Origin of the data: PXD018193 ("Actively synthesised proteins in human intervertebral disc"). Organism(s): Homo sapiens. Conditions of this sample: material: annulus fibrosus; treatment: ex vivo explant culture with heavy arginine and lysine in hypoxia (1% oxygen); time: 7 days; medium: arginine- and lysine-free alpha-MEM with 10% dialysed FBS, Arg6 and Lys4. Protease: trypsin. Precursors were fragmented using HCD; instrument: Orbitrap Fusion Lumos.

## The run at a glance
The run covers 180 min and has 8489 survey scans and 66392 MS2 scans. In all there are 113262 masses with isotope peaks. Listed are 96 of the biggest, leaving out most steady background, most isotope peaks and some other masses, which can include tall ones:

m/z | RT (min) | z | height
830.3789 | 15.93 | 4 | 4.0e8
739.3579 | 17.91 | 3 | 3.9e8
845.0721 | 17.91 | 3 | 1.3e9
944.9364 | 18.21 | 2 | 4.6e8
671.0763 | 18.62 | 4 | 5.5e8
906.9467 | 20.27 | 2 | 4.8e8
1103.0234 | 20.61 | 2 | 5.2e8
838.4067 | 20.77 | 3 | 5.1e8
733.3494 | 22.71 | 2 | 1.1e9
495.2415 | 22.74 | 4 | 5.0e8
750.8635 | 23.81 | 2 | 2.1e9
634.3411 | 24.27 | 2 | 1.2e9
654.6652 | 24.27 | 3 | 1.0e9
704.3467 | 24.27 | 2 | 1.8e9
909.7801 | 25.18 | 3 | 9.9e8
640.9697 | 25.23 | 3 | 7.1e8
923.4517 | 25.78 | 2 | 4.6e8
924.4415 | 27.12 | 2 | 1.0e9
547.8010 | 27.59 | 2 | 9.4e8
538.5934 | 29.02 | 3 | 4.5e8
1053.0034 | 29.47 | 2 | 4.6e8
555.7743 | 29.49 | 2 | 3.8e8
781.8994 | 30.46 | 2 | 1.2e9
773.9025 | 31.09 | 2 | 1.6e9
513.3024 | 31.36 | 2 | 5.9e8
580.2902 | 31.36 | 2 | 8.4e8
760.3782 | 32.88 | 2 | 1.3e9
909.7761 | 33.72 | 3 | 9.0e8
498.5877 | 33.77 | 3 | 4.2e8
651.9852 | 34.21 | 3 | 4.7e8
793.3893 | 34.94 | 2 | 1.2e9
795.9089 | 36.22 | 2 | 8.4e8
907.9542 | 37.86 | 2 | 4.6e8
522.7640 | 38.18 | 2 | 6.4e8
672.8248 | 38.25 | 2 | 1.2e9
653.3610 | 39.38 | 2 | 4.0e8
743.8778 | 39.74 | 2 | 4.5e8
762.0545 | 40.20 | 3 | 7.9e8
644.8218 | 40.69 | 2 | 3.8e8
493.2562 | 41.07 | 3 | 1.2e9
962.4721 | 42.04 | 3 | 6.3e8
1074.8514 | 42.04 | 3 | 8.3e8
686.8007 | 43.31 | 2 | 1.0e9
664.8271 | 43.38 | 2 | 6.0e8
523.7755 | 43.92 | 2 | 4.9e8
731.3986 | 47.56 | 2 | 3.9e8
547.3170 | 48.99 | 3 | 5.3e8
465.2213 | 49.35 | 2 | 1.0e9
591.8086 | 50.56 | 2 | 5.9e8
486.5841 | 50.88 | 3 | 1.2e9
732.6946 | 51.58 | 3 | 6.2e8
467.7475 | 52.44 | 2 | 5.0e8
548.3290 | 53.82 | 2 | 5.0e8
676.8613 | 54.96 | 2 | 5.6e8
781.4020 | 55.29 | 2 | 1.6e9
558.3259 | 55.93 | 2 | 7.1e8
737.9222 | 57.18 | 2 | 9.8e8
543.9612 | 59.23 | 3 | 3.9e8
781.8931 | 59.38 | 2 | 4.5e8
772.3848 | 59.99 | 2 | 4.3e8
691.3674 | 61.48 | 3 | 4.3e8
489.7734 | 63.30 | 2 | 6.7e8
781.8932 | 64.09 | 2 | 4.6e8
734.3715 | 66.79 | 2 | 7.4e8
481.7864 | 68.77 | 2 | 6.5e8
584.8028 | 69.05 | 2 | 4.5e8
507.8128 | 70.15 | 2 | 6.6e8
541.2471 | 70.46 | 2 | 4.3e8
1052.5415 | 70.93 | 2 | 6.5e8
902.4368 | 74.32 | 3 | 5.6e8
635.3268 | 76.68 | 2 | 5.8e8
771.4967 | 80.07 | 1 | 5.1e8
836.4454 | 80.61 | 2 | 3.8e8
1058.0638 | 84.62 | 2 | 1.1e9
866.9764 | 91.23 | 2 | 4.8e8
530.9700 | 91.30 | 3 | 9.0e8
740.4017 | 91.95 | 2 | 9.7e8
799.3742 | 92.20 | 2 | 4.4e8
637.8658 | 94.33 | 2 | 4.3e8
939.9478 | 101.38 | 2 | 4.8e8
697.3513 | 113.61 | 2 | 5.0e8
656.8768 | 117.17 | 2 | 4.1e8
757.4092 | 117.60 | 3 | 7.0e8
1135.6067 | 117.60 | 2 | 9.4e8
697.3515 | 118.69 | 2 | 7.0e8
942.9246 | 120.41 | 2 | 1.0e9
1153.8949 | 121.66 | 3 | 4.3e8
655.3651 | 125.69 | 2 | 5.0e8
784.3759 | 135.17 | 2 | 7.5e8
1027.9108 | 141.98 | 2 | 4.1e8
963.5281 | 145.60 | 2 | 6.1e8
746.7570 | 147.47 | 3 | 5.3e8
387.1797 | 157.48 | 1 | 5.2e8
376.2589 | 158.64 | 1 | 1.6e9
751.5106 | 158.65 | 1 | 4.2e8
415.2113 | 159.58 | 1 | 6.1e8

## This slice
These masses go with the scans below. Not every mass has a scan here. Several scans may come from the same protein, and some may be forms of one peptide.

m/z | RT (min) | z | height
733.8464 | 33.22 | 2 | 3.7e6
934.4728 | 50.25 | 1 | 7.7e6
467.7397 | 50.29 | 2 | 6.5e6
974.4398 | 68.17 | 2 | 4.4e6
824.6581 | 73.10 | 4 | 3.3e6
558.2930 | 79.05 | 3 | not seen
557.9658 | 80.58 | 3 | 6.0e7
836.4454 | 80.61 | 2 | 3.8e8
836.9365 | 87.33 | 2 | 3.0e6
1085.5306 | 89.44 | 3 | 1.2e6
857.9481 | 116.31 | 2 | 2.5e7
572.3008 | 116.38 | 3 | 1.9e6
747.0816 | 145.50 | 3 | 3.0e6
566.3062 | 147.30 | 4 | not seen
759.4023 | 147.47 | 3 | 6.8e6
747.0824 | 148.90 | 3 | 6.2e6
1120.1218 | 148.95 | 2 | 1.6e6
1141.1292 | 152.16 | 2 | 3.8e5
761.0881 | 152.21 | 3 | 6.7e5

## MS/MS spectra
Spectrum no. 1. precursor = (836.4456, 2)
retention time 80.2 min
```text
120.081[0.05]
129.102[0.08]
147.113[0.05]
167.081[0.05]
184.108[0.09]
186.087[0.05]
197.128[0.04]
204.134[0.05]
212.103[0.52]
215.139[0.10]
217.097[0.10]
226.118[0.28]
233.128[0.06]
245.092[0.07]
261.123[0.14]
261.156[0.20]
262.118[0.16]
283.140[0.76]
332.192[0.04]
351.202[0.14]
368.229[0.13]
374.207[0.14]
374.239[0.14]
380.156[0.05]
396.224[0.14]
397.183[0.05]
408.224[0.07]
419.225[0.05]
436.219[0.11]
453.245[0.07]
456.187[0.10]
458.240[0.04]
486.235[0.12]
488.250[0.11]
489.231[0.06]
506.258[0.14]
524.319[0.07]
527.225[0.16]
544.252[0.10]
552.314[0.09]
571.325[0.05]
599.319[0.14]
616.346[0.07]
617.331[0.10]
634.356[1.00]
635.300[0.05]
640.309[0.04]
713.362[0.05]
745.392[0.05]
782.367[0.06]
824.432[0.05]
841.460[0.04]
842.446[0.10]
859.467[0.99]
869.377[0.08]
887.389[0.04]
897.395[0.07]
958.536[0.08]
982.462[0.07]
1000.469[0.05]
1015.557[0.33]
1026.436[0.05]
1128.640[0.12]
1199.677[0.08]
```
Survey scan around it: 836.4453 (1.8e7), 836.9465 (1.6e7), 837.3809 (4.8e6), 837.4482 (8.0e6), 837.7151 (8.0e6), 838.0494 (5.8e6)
Likeliest peptide: FNPNAIGVPQPYLNK (prob. 99%)
Fragment matches:
```text
120.081[0.05] F immonium
129.102[0.08] y1-H2O
147.113[0.05] y1
167.081[0.05] unassigned
184.108[0.09] int. NP-CO
186.087[0.05] int. NA
197.128[0.04] int. VP
204.134[0.05] unassigned
212.103[0.52] int. NP
215.139[0.10] unassigned
217.097[0.10] unassigned
226.118[0.28] int. PQ
233.128[0.06] int. PY-CO
245.092[0.07] b2-NH3
261.123[0.14] int. PY
261.156[0.20] y2
262.118[0.16] b2
283.140[0.76] int. PNA
332.192[0.04] unassigned
351.202[0.14] unassigned
368.229[0.13] unassigned
374.207[0.14] int. PYL
374.239[0.14] y3
380.156[0.05] unassigned
396.224[0.14] int. PNAI
397.183[0.05] int. NPNA
408.224[0.07] unassigned
419.225[0.05] unassigned
436.219[0.11] unassigned
453.245[0.07] int. PNAIG
456.187[0.10] b4-NH3
458.240[0.04] unassigned
486.235[0.12] int. PQPY
488.250[0.11] int. PYLN
489.231[0.06] unassigned
506.258[0.14] unassigned
524.319[0.07] unassigned
527.225[0.16] b5-NH3
544.252[0.10] b5
552.314[0.09] int. PNAIGV
571.325[0.05] unassigned
599.319[0.14] int. PQPYL
616.346[0.07] unassigned
617.331[0.10] y5-NH3
634.356[1.00] y5
635.300[0.05] unassigned
640.309[0.04] b6-NH3
713.362[0.05] int. PQPYLN
745.392[0.05] y6-NH3
782.367[0.06] unassigned
824.432[0.05] unassigned
841.460[0.04] unassigned
842.446[0.10] y7-NH3
859.467[0.99] y7
869.377[0.08] unassigned
887.389[0.04] unassigned
897.395[0.07] unassigned
958.536[0.08] y8
982.462[0.07] unassigned
1000.469[0.05] unassigned
1015.557[0.33] y9
1026.436[0.05] unassigned
1128.640[0.12] y10
1199.677[0.08] y11
```

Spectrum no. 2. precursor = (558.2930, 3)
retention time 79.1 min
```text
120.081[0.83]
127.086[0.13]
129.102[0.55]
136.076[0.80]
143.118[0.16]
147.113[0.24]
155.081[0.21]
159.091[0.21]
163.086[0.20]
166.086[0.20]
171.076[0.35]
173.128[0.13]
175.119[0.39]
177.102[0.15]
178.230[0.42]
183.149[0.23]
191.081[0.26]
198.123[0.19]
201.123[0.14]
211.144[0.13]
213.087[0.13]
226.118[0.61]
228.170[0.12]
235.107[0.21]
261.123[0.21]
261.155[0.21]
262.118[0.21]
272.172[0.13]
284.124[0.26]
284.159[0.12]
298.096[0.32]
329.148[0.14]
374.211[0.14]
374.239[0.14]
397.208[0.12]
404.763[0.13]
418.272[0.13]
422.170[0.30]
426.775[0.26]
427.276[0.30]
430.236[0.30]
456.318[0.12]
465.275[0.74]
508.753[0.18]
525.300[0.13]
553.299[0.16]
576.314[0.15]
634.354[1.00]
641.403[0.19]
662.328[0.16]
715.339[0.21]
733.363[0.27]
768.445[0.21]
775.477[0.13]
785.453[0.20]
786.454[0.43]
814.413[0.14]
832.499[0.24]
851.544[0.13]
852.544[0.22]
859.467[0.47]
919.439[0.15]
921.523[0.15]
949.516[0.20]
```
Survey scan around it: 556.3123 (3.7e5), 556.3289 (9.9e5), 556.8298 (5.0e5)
Against scan 1, this peptide measures about 0.98 Da heavier. Recurring here: scan 1's b2, y1, y2, y3, y5 and y7.
Likeliest peptide: FNPN(deam)AIGVPQPYLNK (prob. 90%); alternatively FN(deam)PNAIGVPQPYLNK (prob. 5%)
Fragment matches for the first candidate:
```text
120.081[0.83] F immonium
127.086[0.13] unassigned
129.102[0.55] y1-H2O
136.076[0.80] Y immonium
143.118[0.16] unassigned
147.113[0.24] y1
155.081[0.21] unassigned
159.091[0.21] unassigned
163.086[0.20] unassigned
166.086[0.20] unassigned
171.076[0.35] unassigned
173.128[0.13] unassigned
175.119[0.39] unassigned
177.102[0.15] unassigned
178.230[0.42] unassigned
183.149[0.23] unassigned
191.081[0.26] unassigned
198.123[0.19] unassigned
201.123[0.14] unassigned
211.144[0.13] unassigned
213.087[0.13] unassigned
226.118[0.61] unassigned
228.170[0.12] unassigned
235.107[0.21] unassigned
261.123[0.21] unassigned
261.155[0.21] y2
262.118[0.21] b2
272.172[0.13] unassigned
284.124[0.26] int. PN(deam)A
284.159[0.12] unassigned
298.096[0.32] unassigned
329.148[0.14] unassigned
374.211[0.14] unassigned
374.239[0.14] y3
397.208[0.12] int. PN(deam)AI
404.763[0.13] unassigned
418.272[0.13] unassigned
422.170[0.30] unassigned
426.775[0.26] unassigned
427.276[0.30] unassigned
430.236[0.30] y7++
456.318[0.12] unassigned
465.275[0.74] unassigned
508.753[0.18] unassigned
525.300[0.13] unassigned
553.299[0.16] int. PN(deam)AIGV
576.314[0.15] unassigned
634.354[1.00] y5
641.403[0.19] unassigned
662.328[0.16] unassigned
715.339[0.21] b7
733.363[0.27] unassigned
768.445[0.21] unassigned
775.477[0.13] unassigned
785.453[0.20] unassigned
786.454[0.43] unassigned
814.413[0.14] b8
832.499[0.24] unassigned
851.544[0.13] unassigned
852.544[0.22] unassigned
859.467[0.47] y7
919.439[0.15] unassigned
921.523[0.15] unassigned
949.516[0.20] unassigned
```

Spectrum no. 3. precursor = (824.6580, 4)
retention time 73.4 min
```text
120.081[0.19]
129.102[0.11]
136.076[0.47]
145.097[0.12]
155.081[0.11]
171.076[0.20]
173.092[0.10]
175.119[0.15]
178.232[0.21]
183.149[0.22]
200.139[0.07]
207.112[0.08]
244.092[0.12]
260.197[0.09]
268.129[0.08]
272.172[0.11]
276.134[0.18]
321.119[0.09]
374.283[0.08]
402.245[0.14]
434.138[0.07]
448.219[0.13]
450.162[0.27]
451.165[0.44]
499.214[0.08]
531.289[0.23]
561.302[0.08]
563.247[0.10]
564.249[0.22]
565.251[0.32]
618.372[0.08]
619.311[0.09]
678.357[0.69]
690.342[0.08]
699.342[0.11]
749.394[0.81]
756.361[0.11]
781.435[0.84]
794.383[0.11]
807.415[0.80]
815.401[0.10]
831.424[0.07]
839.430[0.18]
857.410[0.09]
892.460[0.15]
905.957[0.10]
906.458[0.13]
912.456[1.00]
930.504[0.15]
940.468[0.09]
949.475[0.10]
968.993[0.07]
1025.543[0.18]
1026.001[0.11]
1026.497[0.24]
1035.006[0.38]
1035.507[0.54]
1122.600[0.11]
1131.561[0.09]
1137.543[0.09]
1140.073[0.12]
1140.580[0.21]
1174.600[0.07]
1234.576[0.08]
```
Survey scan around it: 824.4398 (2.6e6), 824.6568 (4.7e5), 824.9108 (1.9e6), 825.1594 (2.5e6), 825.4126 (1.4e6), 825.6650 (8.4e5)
Likeliest peptide: TAFQISM(cam)AKPRPNSAEESNGPIYAFENLR (prob. 10%); alternatively TAFQISMAKPRPNSAEE(cam)SNGPIYAFENLR (prob. 10%); alternatively TAFQISMAKPRPNSAE(cam)ESNGPIYAFENLR (prob. 10%); alternatively something else (prob. 70%)
Fragment matches for the first candidate:
```text
120.081[0.19] F immonium
129.102[0.11] unassigned
136.076[0.47] Y immonium
145.097[0.12] a2
155.081[0.11] b2-H2O
171.076[0.20] unassigned
173.092[0.10] b2
175.119[0.15] y1
178.232[0.21] unassigned
183.149[0.22] unassigned
200.139[0.07] unassigned
207.112[0.08] unassigned
244.092[0.12] unassigned
260.197[0.09] unassigned
268.129[0.08] unassigned
272.172[0.11] unassigned
276.134[0.18] unassigned
321.119[0.09] unassigned
374.283[0.08] unassigned
402.245[0.14] y3
434.138[0.07] unassigned
448.219[0.13] b4
450.162[0.27] unassigned
451.165[0.44] unassigned
499.214[0.08] int. PNSAE
531.289[0.23] y4
561.302[0.08] b5
563.247[0.10] unassigned
564.249[0.22] unassigned
565.251[0.32] unassigned
618.372[0.08] unassigned
619.311[0.09] unassigned
678.357[0.69] y5
690.342[0.08] unassigned
699.342[0.11] unassigned
749.394[0.81] y6
756.361[0.11] unassigned
781.435[0.84] unassigned
794.383[0.11] unassigned
807.415[0.80] unassigned
815.401[0.10] unassigned
831.424[0.07] unassigned
839.430[0.18] unassigned
857.410[0.09] unassigned
892.460[0.15] unassigned
905.957[0.10] unassigned
906.458[0.13] unassigned
912.456[1.00] y7
930.504[0.15] unassigned
940.468[0.09] unassigned
949.475[0.10] unassigned
968.993[0.07] unassigned
1025.543[0.18] y8
1026.001[0.11] unassigned
1026.497[0.24] unassigned
1035.006[0.38] unassigned
1035.507[0.54] unassigned
1122.600[0.11] y9
1131.561[0.09] unassigned
1137.543[0.09] unassigned
1140.073[0.12] unassigned
1140.580[0.21] unassigned
1174.600[0.07] unassigned
1234.576[0.08] unassigned
```

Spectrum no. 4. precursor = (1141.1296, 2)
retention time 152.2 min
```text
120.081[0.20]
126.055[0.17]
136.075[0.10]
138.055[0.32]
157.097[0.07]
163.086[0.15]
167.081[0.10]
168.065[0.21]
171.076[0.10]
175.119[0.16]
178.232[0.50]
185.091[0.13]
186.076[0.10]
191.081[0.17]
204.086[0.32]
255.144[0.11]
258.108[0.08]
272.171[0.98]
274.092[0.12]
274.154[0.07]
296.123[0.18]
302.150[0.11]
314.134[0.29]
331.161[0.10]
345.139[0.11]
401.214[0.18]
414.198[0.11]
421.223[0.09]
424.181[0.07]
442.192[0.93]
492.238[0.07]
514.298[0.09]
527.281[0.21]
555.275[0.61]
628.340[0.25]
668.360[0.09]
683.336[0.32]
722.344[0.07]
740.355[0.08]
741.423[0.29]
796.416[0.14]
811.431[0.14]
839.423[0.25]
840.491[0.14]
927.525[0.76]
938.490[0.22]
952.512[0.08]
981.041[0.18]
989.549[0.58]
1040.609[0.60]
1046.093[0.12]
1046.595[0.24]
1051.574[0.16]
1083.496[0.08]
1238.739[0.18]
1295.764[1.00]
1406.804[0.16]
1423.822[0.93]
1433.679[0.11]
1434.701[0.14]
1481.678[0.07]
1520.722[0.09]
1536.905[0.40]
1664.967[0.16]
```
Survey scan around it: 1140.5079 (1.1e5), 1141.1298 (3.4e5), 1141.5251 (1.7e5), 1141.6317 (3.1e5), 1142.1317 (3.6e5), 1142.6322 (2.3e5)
Likeliest peptide: (carb)-FLPSEQIQGVVISVINLEPR (prob. 85%); alternatively something else (prob. 15%)
Fragment matches:
```text
120.081[0.20] F immonium
126.055[0.17] unassigned
136.075[0.10] unassigned
138.055[0.32] unassigned
157.097[0.07] int. GV
163.086[0.15] a1
167.081[0.10] int. PS-H2O
168.065[0.21] unassigned
171.076[0.10] unassigned
175.119[0.16] y1
178.232[0.50] unassigned
185.091[0.13] int. PS
186.076[0.10] unassigned
191.081[0.17] b1
204.086[0.32] unassigned
255.144[0.11] y2-NH3
258.108[0.08] int. EQ
272.171[0.98] y2
274.092[0.12] unassigned
274.154[0.07] unassigned
296.123[0.18] int. PSE-H2O
302.150[0.11] unassigned
314.134[0.29] int. PSE
331.161[0.10] unassigned
345.139[0.11] int. SEQ
401.214[0.18] b3
414.198[0.11] unassigned
421.223[0.09] unassigned
424.181[0.07] unassigned
442.192[0.93] int. PSEQ
492.238[0.07] unassigned
514.298[0.09] y4
527.281[0.21] unassigned
555.275[0.61] int. PSEQI
628.340[0.25] y5
668.360[0.09] unassigned
683.336[0.32] int. PSEQIQ
722.344[0.07] unassigned
740.355[0.08] unassigned
741.423[0.29] y6
796.416[0.14] unassigned
811.431[0.14] unassigned
839.423[0.25] unassigned
840.491[0.14] y7
927.525[0.76] y8
938.490[0.22] unassigned
952.512[0.08] unassigned
981.041[0.18] y18-NH3++
989.549[0.58] y18++
1040.609[0.60] y9
1046.093[0.12] y19++
1046.595[0.24] y19++ isotope
1051.574[0.16] unassigned
1083.496[0.08] unassigned
1238.739[0.18] y11
1295.764[1.00] y12
1406.804[0.16] y13-NH3
1423.822[0.93] y13
1433.679[0.11] unassigned
1434.701[0.14] unassigned
1481.678[0.07] unassigned
1520.722[0.09] unassigned
1536.905[0.40] y14
1664.967[0.16] y15
```

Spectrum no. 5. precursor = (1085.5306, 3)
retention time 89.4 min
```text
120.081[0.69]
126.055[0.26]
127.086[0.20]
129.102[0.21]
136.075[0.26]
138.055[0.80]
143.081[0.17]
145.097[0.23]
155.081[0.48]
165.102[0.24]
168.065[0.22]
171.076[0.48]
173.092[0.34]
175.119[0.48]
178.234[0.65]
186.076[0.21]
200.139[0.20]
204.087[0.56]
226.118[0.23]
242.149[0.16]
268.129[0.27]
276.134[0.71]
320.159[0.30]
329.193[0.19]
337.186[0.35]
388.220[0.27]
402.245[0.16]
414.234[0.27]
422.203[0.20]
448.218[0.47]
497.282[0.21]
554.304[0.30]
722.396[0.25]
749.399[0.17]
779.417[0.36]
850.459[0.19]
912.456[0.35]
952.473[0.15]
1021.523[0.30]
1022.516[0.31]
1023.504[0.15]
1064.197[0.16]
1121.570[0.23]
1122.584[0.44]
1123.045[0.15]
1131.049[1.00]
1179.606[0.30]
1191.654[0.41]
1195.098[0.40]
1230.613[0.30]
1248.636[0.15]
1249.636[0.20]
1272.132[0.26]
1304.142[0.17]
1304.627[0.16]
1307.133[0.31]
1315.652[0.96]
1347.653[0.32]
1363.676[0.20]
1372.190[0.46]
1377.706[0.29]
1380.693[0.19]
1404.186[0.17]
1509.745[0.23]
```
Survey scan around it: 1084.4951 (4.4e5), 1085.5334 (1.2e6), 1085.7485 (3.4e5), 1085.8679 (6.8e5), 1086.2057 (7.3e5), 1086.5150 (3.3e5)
Likeliest peptide: TAFQISM(ox)AKPRPNSAEESNGPIYAFENLR (prob. 99%)
Fragment matches:
```text
120.081[0.69] F immonium
126.055[0.26] unassigned
127.086[0.20] unassigned
129.102[0.21] unassigned
136.075[0.26] Y immonium
138.055[0.80] unassigned
143.081[0.17] unassigned
145.097[0.23] a2
155.081[0.48] b2-H2O
165.102[0.24] unassigned
168.065[0.22] unassigned
171.076[0.48] unassigned
173.092[0.34] b2
175.119[0.48] y1
178.234[0.65] unassigned
186.076[0.21] unassigned
200.139[0.20] unassigned
204.087[0.56] unassigned
226.118[0.23] unassigned
242.149[0.16] unassigned
268.129[0.27] unassigned
276.134[0.71] unassigned
320.159[0.30] b3
329.193[0.19] unassigned
337.186[0.35] unassigned
388.220[0.27] unassigned
402.245[0.16] y3
414.234[0.27] unassigned
422.203[0.20] unassigned
448.218[0.47] b4
497.282[0.21] unassigned
554.304[0.30] unassigned
722.396[0.25] unassigned
749.399[0.17] y6
779.417[0.36] unassigned
850.459[0.19] unassigned
912.456[0.35] y7
952.473[0.15] unassigned
1021.523[0.30] unassigned
1022.516[0.31] unassigned
1023.504[0.15] unassigned
1064.197[0.16] precursor-CH4SO+++
1121.570[0.23] unassigned
1122.584[0.44] y9
1123.045[0.15] unassigned
1131.049[1.00] y20++
1179.606[0.30] y10
1191.654[0.41] unassigned
1195.098[0.40] y21++
1230.613[0.30] y22++
1248.636[0.15] unassigned
1249.636[0.20] unassigned
1272.132[0.26] y23-CH4SO++
1304.142[0.17] y23++
1304.627[0.16] unassigned
1307.133[0.31] unassigned
1315.652[0.96] y24-CH4SO++
1347.653[0.32] y24++
1363.676[0.20] y12-NH3
1372.190[0.46] y25-CH4SO++
1377.706[0.29] unassigned
1380.693[0.19] y12
1404.186[0.17] y25++
1509.745[0.23] y13
```

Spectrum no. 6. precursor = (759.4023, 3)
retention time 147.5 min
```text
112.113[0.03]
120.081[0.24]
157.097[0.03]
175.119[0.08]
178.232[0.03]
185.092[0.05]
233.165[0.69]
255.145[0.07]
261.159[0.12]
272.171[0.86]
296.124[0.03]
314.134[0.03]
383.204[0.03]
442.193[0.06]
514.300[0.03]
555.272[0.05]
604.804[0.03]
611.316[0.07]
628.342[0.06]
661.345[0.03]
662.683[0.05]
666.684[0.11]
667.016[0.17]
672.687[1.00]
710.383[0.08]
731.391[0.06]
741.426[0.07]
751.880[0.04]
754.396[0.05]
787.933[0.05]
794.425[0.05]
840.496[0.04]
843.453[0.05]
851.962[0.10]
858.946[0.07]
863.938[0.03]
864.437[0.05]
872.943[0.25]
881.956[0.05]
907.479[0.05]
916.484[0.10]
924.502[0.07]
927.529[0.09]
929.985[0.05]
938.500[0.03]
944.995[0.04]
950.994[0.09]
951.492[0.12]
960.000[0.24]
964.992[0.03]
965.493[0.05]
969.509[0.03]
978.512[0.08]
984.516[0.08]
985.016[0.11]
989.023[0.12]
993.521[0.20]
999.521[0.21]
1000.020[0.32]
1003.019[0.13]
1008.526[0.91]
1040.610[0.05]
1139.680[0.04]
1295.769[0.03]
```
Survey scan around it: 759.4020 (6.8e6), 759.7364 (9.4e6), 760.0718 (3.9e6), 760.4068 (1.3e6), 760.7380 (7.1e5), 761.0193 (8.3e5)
Likeliest peptide: no peptide assigned

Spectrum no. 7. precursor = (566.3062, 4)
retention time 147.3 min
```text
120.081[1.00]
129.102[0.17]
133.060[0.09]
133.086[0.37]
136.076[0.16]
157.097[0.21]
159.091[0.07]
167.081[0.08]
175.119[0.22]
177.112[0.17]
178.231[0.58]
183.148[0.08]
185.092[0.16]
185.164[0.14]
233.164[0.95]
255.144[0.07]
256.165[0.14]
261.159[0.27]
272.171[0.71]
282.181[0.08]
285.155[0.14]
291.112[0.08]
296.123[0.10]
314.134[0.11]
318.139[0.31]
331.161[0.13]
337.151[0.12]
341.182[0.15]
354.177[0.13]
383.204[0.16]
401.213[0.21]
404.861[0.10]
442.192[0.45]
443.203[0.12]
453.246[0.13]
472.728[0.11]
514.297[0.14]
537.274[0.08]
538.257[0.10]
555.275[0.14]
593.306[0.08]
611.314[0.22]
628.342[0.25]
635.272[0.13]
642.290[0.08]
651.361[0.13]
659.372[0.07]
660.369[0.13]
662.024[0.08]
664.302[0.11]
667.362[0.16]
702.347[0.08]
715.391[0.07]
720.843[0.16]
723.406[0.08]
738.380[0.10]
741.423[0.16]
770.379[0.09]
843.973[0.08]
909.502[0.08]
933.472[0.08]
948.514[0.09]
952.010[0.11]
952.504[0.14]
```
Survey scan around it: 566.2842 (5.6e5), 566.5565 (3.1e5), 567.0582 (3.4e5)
Likeliest peptide: not identified

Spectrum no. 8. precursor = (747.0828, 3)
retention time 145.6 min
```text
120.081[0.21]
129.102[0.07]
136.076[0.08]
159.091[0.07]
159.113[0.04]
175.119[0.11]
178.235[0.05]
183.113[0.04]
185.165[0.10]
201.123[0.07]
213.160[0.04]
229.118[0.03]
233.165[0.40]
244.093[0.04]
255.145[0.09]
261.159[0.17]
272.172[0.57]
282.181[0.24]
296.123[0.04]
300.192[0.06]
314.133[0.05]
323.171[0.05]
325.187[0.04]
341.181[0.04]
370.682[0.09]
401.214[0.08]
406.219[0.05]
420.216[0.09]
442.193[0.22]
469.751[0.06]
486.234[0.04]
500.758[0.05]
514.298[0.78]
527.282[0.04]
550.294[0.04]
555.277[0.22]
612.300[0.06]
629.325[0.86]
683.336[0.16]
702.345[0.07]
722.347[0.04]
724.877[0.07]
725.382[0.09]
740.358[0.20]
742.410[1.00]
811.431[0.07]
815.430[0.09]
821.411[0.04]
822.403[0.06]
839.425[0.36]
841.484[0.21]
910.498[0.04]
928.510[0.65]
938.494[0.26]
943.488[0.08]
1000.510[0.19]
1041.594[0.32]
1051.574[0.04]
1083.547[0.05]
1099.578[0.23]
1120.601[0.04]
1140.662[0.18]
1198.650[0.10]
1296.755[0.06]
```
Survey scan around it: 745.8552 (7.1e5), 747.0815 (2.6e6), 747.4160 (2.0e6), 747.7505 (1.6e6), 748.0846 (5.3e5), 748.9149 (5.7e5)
Compared with scan 4, this peptide measures about 42.02 Da lighter. Recurring here: that scan's y1, y2 and y4.
Likeliest peptide: FLPSEQIQGVVISVIN(deam)LEPR (prob. 99%)
Fragment matches:
```text
120.081[0.21] F immonium
129.102[0.07] unassigned
136.076[0.08] unassigned
159.091[0.07] unassigned
159.113[0.04] unassigned
175.119[0.11] y1
178.235[0.05] unassigned
183.113[0.04] int. IS-H2O
185.165[0.10] int. VI-CO
201.123[0.07] int. IS
213.160[0.04] int. VI
229.118[0.03] int. IN(deam)
233.165[0.40] a2
244.093[0.04] unassigned
255.145[0.09] y2-NH3
261.159[0.17] b2
272.172[0.57] y2
282.181[0.24] int. VIS-H2O
296.123[0.04] int. PSE-H2O
300.192[0.06] int. VIS
314.133[0.05] int. PSE
323.171[0.05] unassigned
325.187[0.04] unassigned
341.181[0.04] unassigned
370.682[0.09] unassigned
401.214[0.08] y3
406.219[0.05] unassigned
420.216[0.09] unassigned
442.193[0.22] int. PSEQ
469.751[0.06] unassigned
486.234[0.04] unassigned
500.758[0.05] unassigned
514.298[0.78] y4
527.282[0.04] unassigned
550.294[0.04] unassigned
555.277[0.22] int. PSEQI
612.300[0.06] y5-NH3
629.325[0.86] y5
683.336[0.16] int. PSEQIQ
702.345[0.07] b6
722.347[0.04] unassigned
724.877[0.07] unassigned
725.382[0.09] y6-NH3
740.358[0.20] unassigned
742.410[1.00] y6
811.431[0.07] unassigned
815.430[0.09] b7
821.411[0.04] unassigned
822.403[0.06] unassigned
839.425[0.36] unassigned
841.484[0.21] y7
910.498[0.04] y8-H2O
928.510[0.65] y8
938.494[0.26] unassigned
943.488[0.08] b8
1000.510[0.19] b9
1041.594[0.32] y9
1051.574[0.04] unassigned
1083.547[0.05] unassigned
1099.578[0.23] b10
1120.601[0.04] unassigned
1140.662[0.18] y10
1198.650[0.10] b11
1296.755[0.06] y12
```

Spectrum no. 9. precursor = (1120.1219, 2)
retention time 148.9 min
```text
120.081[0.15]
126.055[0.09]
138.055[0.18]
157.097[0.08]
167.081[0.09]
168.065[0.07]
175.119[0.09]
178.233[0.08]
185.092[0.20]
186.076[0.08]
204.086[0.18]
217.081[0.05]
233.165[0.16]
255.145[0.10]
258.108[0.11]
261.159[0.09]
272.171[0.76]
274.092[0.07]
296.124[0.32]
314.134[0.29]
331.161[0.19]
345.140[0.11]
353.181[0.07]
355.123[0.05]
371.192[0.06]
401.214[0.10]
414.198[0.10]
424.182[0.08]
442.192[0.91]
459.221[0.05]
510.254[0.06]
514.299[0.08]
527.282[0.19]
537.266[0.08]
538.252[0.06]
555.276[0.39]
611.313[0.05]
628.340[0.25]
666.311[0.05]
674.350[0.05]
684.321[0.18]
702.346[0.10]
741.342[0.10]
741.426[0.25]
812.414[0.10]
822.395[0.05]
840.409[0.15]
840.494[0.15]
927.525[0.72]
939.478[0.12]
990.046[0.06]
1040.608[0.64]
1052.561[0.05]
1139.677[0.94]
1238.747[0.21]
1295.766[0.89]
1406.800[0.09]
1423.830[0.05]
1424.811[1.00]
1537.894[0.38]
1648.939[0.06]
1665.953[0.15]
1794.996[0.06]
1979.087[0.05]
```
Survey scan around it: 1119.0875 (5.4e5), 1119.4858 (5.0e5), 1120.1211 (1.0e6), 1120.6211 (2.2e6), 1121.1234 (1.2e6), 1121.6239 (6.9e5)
The same neutral mass as scan 8, at another charge, but 3 min later. A modification may sit on another residue here, which would move the fragments between the two sites. The peaks in common include scan 8's b2, b6, y1, y2, y3 and y4.
Likeliest peptide: FLPSEQIQ(deam)GVVISVINLEPR (prob. 99%)
Fragment matches:
```text
120.081[0.15] F immonium
126.055[0.09] unassigned
138.055[0.18] unassigned
157.097[0.08] int. GV
167.081[0.09] int. PS-H2O
168.065[0.07] unassigned
175.119[0.09] y1
178.233[0.08] unassigned
185.092[0.20] int. PS
186.076[0.08] unassigned
204.086[0.18] unassigned
217.081[0.05] int. SE
233.165[0.16] a2
255.145[0.10] y2-NH3
258.108[0.11] int. EQ
261.159[0.09] b2
272.171[0.76] y2
274.092[0.07] unassigned
296.124[0.32] int. PSE-H2O
314.134[0.29] int. PSE
331.161[0.19] unassigned
345.140[0.11] int. SEQ
353.181[0.07] int. EQI-H2O
355.123[0.05] unassigned
371.192[0.06] int. EQI
401.214[0.10] y3
414.198[0.10] unassigned
424.182[0.08] unassigned
442.192[0.91] int. PSEQ
459.221[0.05] unassigned
510.254[0.06] unassigned
514.299[0.08] y4
527.282[0.19] unassigned
537.266[0.08] unassigned
538.252[0.06] unassigned
555.276[0.39] int. PSEQI
611.313[0.05] y5-NH3
628.340[0.25] y5
666.311[0.05] unassigned
674.350[0.05] a6
684.321[0.18] int. PSEQIQ(deam)
702.346[0.10] b6
741.342[0.10] unassigned
741.426[0.25] y6
812.414[0.10] unassigned
822.395[0.05] unassigned
840.409[0.15] unassigned
840.494[0.15] y7
927.525[0.72] y8
939.478[0.12] unassigned
990.046[0.06] y18++
1040.608[0.64] y9
1052.561[0.05] unassigned
1139.677[0.94] y10
1238.747[0.21] y11
1295.766[0.89] y12
1406.800[0.09] y13-H2O
1423.830[0.05] unassigned
1424.811[1.00] y13
1537.894[0.38] y14
1648.939[0.06] y15-NH3
1665.953[0.15] y15
1794.996[0.06] y16
1979.087[0.05] y18
```

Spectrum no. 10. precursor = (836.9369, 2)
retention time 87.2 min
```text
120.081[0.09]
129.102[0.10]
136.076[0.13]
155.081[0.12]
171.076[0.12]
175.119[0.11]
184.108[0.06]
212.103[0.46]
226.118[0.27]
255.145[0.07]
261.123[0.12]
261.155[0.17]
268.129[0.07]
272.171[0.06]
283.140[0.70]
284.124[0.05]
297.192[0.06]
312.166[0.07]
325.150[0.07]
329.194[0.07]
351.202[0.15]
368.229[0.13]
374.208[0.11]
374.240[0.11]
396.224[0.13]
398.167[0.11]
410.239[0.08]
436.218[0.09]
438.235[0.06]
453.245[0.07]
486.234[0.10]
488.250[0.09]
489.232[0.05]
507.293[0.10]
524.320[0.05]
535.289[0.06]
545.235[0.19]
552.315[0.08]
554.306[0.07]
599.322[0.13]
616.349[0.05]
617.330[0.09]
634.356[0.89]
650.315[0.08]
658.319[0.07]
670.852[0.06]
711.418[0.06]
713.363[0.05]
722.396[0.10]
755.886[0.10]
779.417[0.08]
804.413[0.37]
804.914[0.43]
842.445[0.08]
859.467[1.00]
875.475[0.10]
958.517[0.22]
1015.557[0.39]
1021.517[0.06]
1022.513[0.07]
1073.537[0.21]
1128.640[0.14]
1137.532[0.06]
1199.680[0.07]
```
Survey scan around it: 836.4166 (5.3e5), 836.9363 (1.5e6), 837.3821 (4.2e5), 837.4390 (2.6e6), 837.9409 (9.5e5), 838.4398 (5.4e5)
The same neutral mass as scan 2, at another charge, but 8 min later. A modification may sit on another residue here, which would move the fragments between the two sites. Shared peaks include scan 2's y2, y3, y5 and y7.
Likeliest peptide: FN(deam)PNAIGVPQPYLNK (prob. 80%); alternatively FNPN(deam)AIGVPQPYLNK (prob. 15%)
Fragment matches for the first candidate:
```text
120.081[0.09] F immonium
129.102[0.10] y1-H2O
136.076[0.13] Y immonium
155.081[0.12] unassigned
171.076[0.12] unassigned
175.119[0.11] unassigned
184.108[0.06] unassigned
212.103[0.46] unassigned
226.118[0.27] unassigned
255.145[0.07] unassigned
261.123[0.12] unassigned
261.155[0.17] y2
268.129[0.07] unassigned
272.171[0.06] unassigned
283.140[0.70] int. PNA
284.124[0.05] unassigned
297.192[0.06] unassigned
312.166[0.07] unassigned
325.150[0.07] unassigned
329.194[0.07] unassigned
351.202[0.15] unassigned
368.229[0.13] unassigned
374.208[0.11] int. PYL
374.240[0.11] y3
396.224[0.13] int. PNAI
398.167[0.11] int. N(deam)PNA
410.239[0.08] unassigned
436.218[0.09] unassigned
438.235[0.06] unassigned
453.245[0.07] int. PNAIG
486.234[0.10] int. PQPY
488.250[0.09] int. PYLN
489.232[0.05] unassigned
507.293[0.10] unassigned
524.320[0.05] unassigned
535.289[0.06] unassigned
545.235[0.19] b5
552.315[0.08] int. PNAIGV
554.306[0.07] unassigned
599.322[0.13] int. PQPYL
616.349[0.05] unassigned
617.330[0.09] y5-NH3
634.356[0.89] y5
650.315[0.08] unassigned
658.319[0.07] b6
670.852[0.06] unassigned
711.418[0.06] unassigned
713.363[0.05] int. PQPYLN
722.396[0.10] unassigned
755.886[0.10] unassigned
779.417[0.08] unassigned
804.413[0.37] unassigned
804.914[0.43] unassigned
842.445[0.08] y7-NH3
859.467[1.00] y7
875.475[0.10] unassigned
958.517[0.22] unassigned
1015.557[0.39] y9
1021.517[0.06] b10-H2O
1022.513[0.07] b10-H2O isotope
1073.537[0.21] unassigned
1128.640[0.14] y10
1137.532[0.06] unassigned
1199.680[0.07] y11
```

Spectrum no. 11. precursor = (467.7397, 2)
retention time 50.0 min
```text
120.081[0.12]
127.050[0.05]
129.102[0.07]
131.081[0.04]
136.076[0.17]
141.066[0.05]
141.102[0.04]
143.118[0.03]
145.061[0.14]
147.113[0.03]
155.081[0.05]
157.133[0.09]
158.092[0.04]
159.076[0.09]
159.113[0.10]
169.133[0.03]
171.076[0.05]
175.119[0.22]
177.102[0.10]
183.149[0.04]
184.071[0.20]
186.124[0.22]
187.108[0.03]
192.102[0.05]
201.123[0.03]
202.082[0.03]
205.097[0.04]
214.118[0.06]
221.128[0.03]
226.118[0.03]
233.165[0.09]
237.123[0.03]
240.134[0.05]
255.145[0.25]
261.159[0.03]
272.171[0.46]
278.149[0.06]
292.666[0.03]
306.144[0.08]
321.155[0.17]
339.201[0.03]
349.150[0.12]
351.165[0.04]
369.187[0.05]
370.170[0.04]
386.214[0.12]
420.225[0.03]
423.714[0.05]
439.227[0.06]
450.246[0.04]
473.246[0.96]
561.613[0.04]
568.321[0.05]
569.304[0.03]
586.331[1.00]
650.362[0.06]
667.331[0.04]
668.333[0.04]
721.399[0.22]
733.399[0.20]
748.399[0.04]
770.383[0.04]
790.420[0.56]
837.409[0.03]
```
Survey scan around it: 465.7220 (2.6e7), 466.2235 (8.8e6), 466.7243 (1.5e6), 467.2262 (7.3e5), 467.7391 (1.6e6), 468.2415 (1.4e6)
Likeliest peptide: (carb)-TGFLSNPR (prob. 90%)
Fragment matches:
```text
120.081[0.12] F immonium
127.050[0.05] unassigned
129.102[0.07] unassigned
131.081[0.04] unassigned
136.076[0.17] unassigned
141.066[0.05] unassigned
141.102[0.04] unassigned
143.118[0.03] unassigned
145.061[0.14] b1
147.113[0.03] unassigned
155.081[0.05] unassigned
157.133[0.09] unassigned
158.092[0.04] y1-NH3
159.076[0.09] unassigned
159.113[0.10] unassigned
169.133[0.03] unassigned
171.076[0.05] unassigned
175.119[0.22] y1
177.102[0.10] int. GF-CO
183.149[0.04] unassigned
184.071[0.20] b2-H2O
186.124[0.22] unassigned
187.108[0.03] unassigned
192.102[0.05] unassigned
201.123[0.03] int. LS
202.082[0.03] b2
205.097[0.04] int. GF
214.118[0.06] unassigned
221.128[0.03] unassigned
226.118[0.03] unassigned
233.165[0.09] int. FL-CO
237.123[0.03] unassigned
240.134[0.05] unassigned
255.145[0.25] y2-NH3
261.159[0.03] int. FL
272.171[0.46] y2
278.149[0.06] unassigned
292.666[0.03] unassigned
306.144[0.08] unassigned
321.155[0.17] a3
339.201[0.03] unassigned
349.150[0.12] b3
351.165[0.04] unassigned
369.187[0.05] y3-NH3
370.170[0.04] unassigned
386.214[0.12] y3
420.225[0.03] unassigned
423.714[0.05] unassigned
439.227[0.06] unassigned
450.246[0.04] unassigned
473.246[0.96] y4
561.613[0.04] unassigned
568.321[0.05] y5-H2O
569.304[0.03] y5-NH3
586.331[1.00] y5
650.362[0.06] unassigned
667.331[0.04] unassigned
668.333[0.04] unassigned
721.399[0.22] unassigned
733.399[0.20] y6
748.399[0.04] unassigned
770.383[0.04] unassigned
790.420[0.56] y7
837.409[0.03] unassigned
```

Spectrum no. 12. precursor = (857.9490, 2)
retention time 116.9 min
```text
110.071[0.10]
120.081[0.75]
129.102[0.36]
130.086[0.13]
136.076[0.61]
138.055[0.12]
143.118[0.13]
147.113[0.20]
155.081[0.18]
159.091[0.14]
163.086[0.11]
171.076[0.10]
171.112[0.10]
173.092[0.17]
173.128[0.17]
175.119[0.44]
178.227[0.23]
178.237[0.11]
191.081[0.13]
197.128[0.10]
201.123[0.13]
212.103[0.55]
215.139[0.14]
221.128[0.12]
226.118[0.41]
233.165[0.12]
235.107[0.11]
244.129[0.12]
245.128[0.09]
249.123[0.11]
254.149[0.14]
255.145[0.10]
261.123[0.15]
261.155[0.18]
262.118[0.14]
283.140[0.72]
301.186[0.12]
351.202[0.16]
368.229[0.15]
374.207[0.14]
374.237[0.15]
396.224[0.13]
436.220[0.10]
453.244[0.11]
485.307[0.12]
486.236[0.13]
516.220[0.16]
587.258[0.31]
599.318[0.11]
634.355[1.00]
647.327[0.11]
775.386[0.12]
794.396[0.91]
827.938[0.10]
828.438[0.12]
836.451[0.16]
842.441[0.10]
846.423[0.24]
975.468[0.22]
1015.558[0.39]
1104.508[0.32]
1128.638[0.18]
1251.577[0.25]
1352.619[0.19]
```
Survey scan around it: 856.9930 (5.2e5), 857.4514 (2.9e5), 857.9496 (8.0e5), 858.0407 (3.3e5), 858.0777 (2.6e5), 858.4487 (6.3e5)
Against scan 1, the neutral mass is about 43.01 Da heavier. The peaks in common include that scan's y1, y2, y3, y5, y9 and y10. Moved by the same mass: that scan's b5 to 587.258.
Likeliest peptide: (carb)-FNPNAIGVPQPYLNK (prob. 85%); alternatively something else (prob. 15%)
Fragment matches:
```text
110.071[0.10] unassigned
120.081[0.75] F immonium
129.102[0.36] y1-H2O
130.086[0.13] y1-NH3
136.076[0.61] Y immonium
138.055[0.12] unassigned
143.118[0.13] unassigned
147.113[0.20] y1
155.081[0.18] unassigned
159.091[0.14] unassigned
163.086[0.11] a1
171.076[0.10] unassigned
171.112[0.10] unassigned
173.092[0.17] unassigned
173.128[0.17] unassigned
175.119[0.44] unassigned
178.227[0.23] unassigned
178.237[0.11] unassigned
191.081[0.13] b1
197.128[0.10] unassigned
201.123[0.13] unassigned
212.103[0.55] unassigned
215.139[0.14] unassigned
221.128[0.12] unassigned
226.118[0.41] unassigned
233.165[0.12] unassigned
235.107[0.11] unassigned
244.129[0.12] y2-NH3
245.128[0.09] unassigned
249.123[0.11] unassigned
254.149[0.14] int. GVP
255.145[0.10] unassigned
261.123[0.15] unassigned
261.155[0.18] y2
262.118[0.14] unassigned
283.140[0.72] int. PNA
301.186[0.12] unassigned
351.202[0.16] unassigned
368.229[0.15] unassigned
374.207[0.14] int. PYL
374.237[0.15] y3
396.224[0.13] int. PNAI
436.220[0.10] unassigned
453.244[0.11] int. PNAIG
485.307[0.12] unassigned
486.236[0.13] int. PQPY
516.220[0.16] b4
587.258[0.31] b5
599.318[0.11] int. PQPYL
634.355[1.00] y5
647.327[0.11] unassigned
775.386[0.12] unassigned
794.396[0.91] unassigned
827.938[0.10] unassigned
828.438[0.12] unassigned
836.451[0.16] unassigned
842.441[0.10] y7-NH3
846.423[0.24] unassigned
975.468[0.22] unassigned
1015.558[0.39] y9
1104.508[0.32] unassigned
1128.638[0.18] y10
1251.577[0.25] unassigned
1352.619[0.19] unassigned
```

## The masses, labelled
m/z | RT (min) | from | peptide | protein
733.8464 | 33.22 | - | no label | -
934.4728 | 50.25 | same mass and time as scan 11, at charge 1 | (carb)-TGFLSNPR | CILP
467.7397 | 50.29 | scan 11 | (carb)-TGFLSNPR | CILP
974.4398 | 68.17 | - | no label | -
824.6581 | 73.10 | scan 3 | TAFQISM(cam)AKPRPNSAEESNGPIYAFENLR (only a guess) | CILP, if the peptide is right
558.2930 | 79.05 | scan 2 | FNPN(deam)AIGVPQPYLNK (site uncertain) | CILP
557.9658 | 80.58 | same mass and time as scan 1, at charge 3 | FNPNAIGVPQPYLNK | CILP
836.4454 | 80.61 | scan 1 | FNPNAIGVPQPYLNK | CILP
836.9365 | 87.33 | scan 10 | FN(deam)PNAIGVPQPYLNK (site uncertain) | CILP
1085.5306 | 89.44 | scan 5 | TAFQISM(ox)AKPRPNSAEESNGPIYAFENLR | CILP
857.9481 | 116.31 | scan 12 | (carb)-FNPNAIGVPQPYLNK | CILP
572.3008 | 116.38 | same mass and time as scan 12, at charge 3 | (carb)-FNPNAIGVPQPYLNK | CILP
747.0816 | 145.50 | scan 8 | FLPSEQIQGVVISVIN(deam)LEPR | CILP
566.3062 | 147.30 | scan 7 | no label | -
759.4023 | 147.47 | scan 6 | no label | -
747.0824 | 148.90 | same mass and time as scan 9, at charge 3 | FLPSEQIQ(deam)GVVISVINLEPR | CILP
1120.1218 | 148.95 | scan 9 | FLPSEQIQ(deam)GVVISVINLEPR | CILP
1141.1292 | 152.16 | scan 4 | (carb)-FLPSEQIQGVVISVINLEPR | CILP
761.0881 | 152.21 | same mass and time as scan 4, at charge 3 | (carb)-FLPSEQIQGVVISVINLEPR | CILP

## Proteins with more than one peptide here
- Scans 1, 2, 4, 5, 8, 9, 10, 11 and 12: 4 peptides of Cartilage intermediate layer protein 1 (CILP, O75339). These scans cover residues 764-791, 842-856 and 872-900 of its 1184 residues. Scan 3 may belong here too.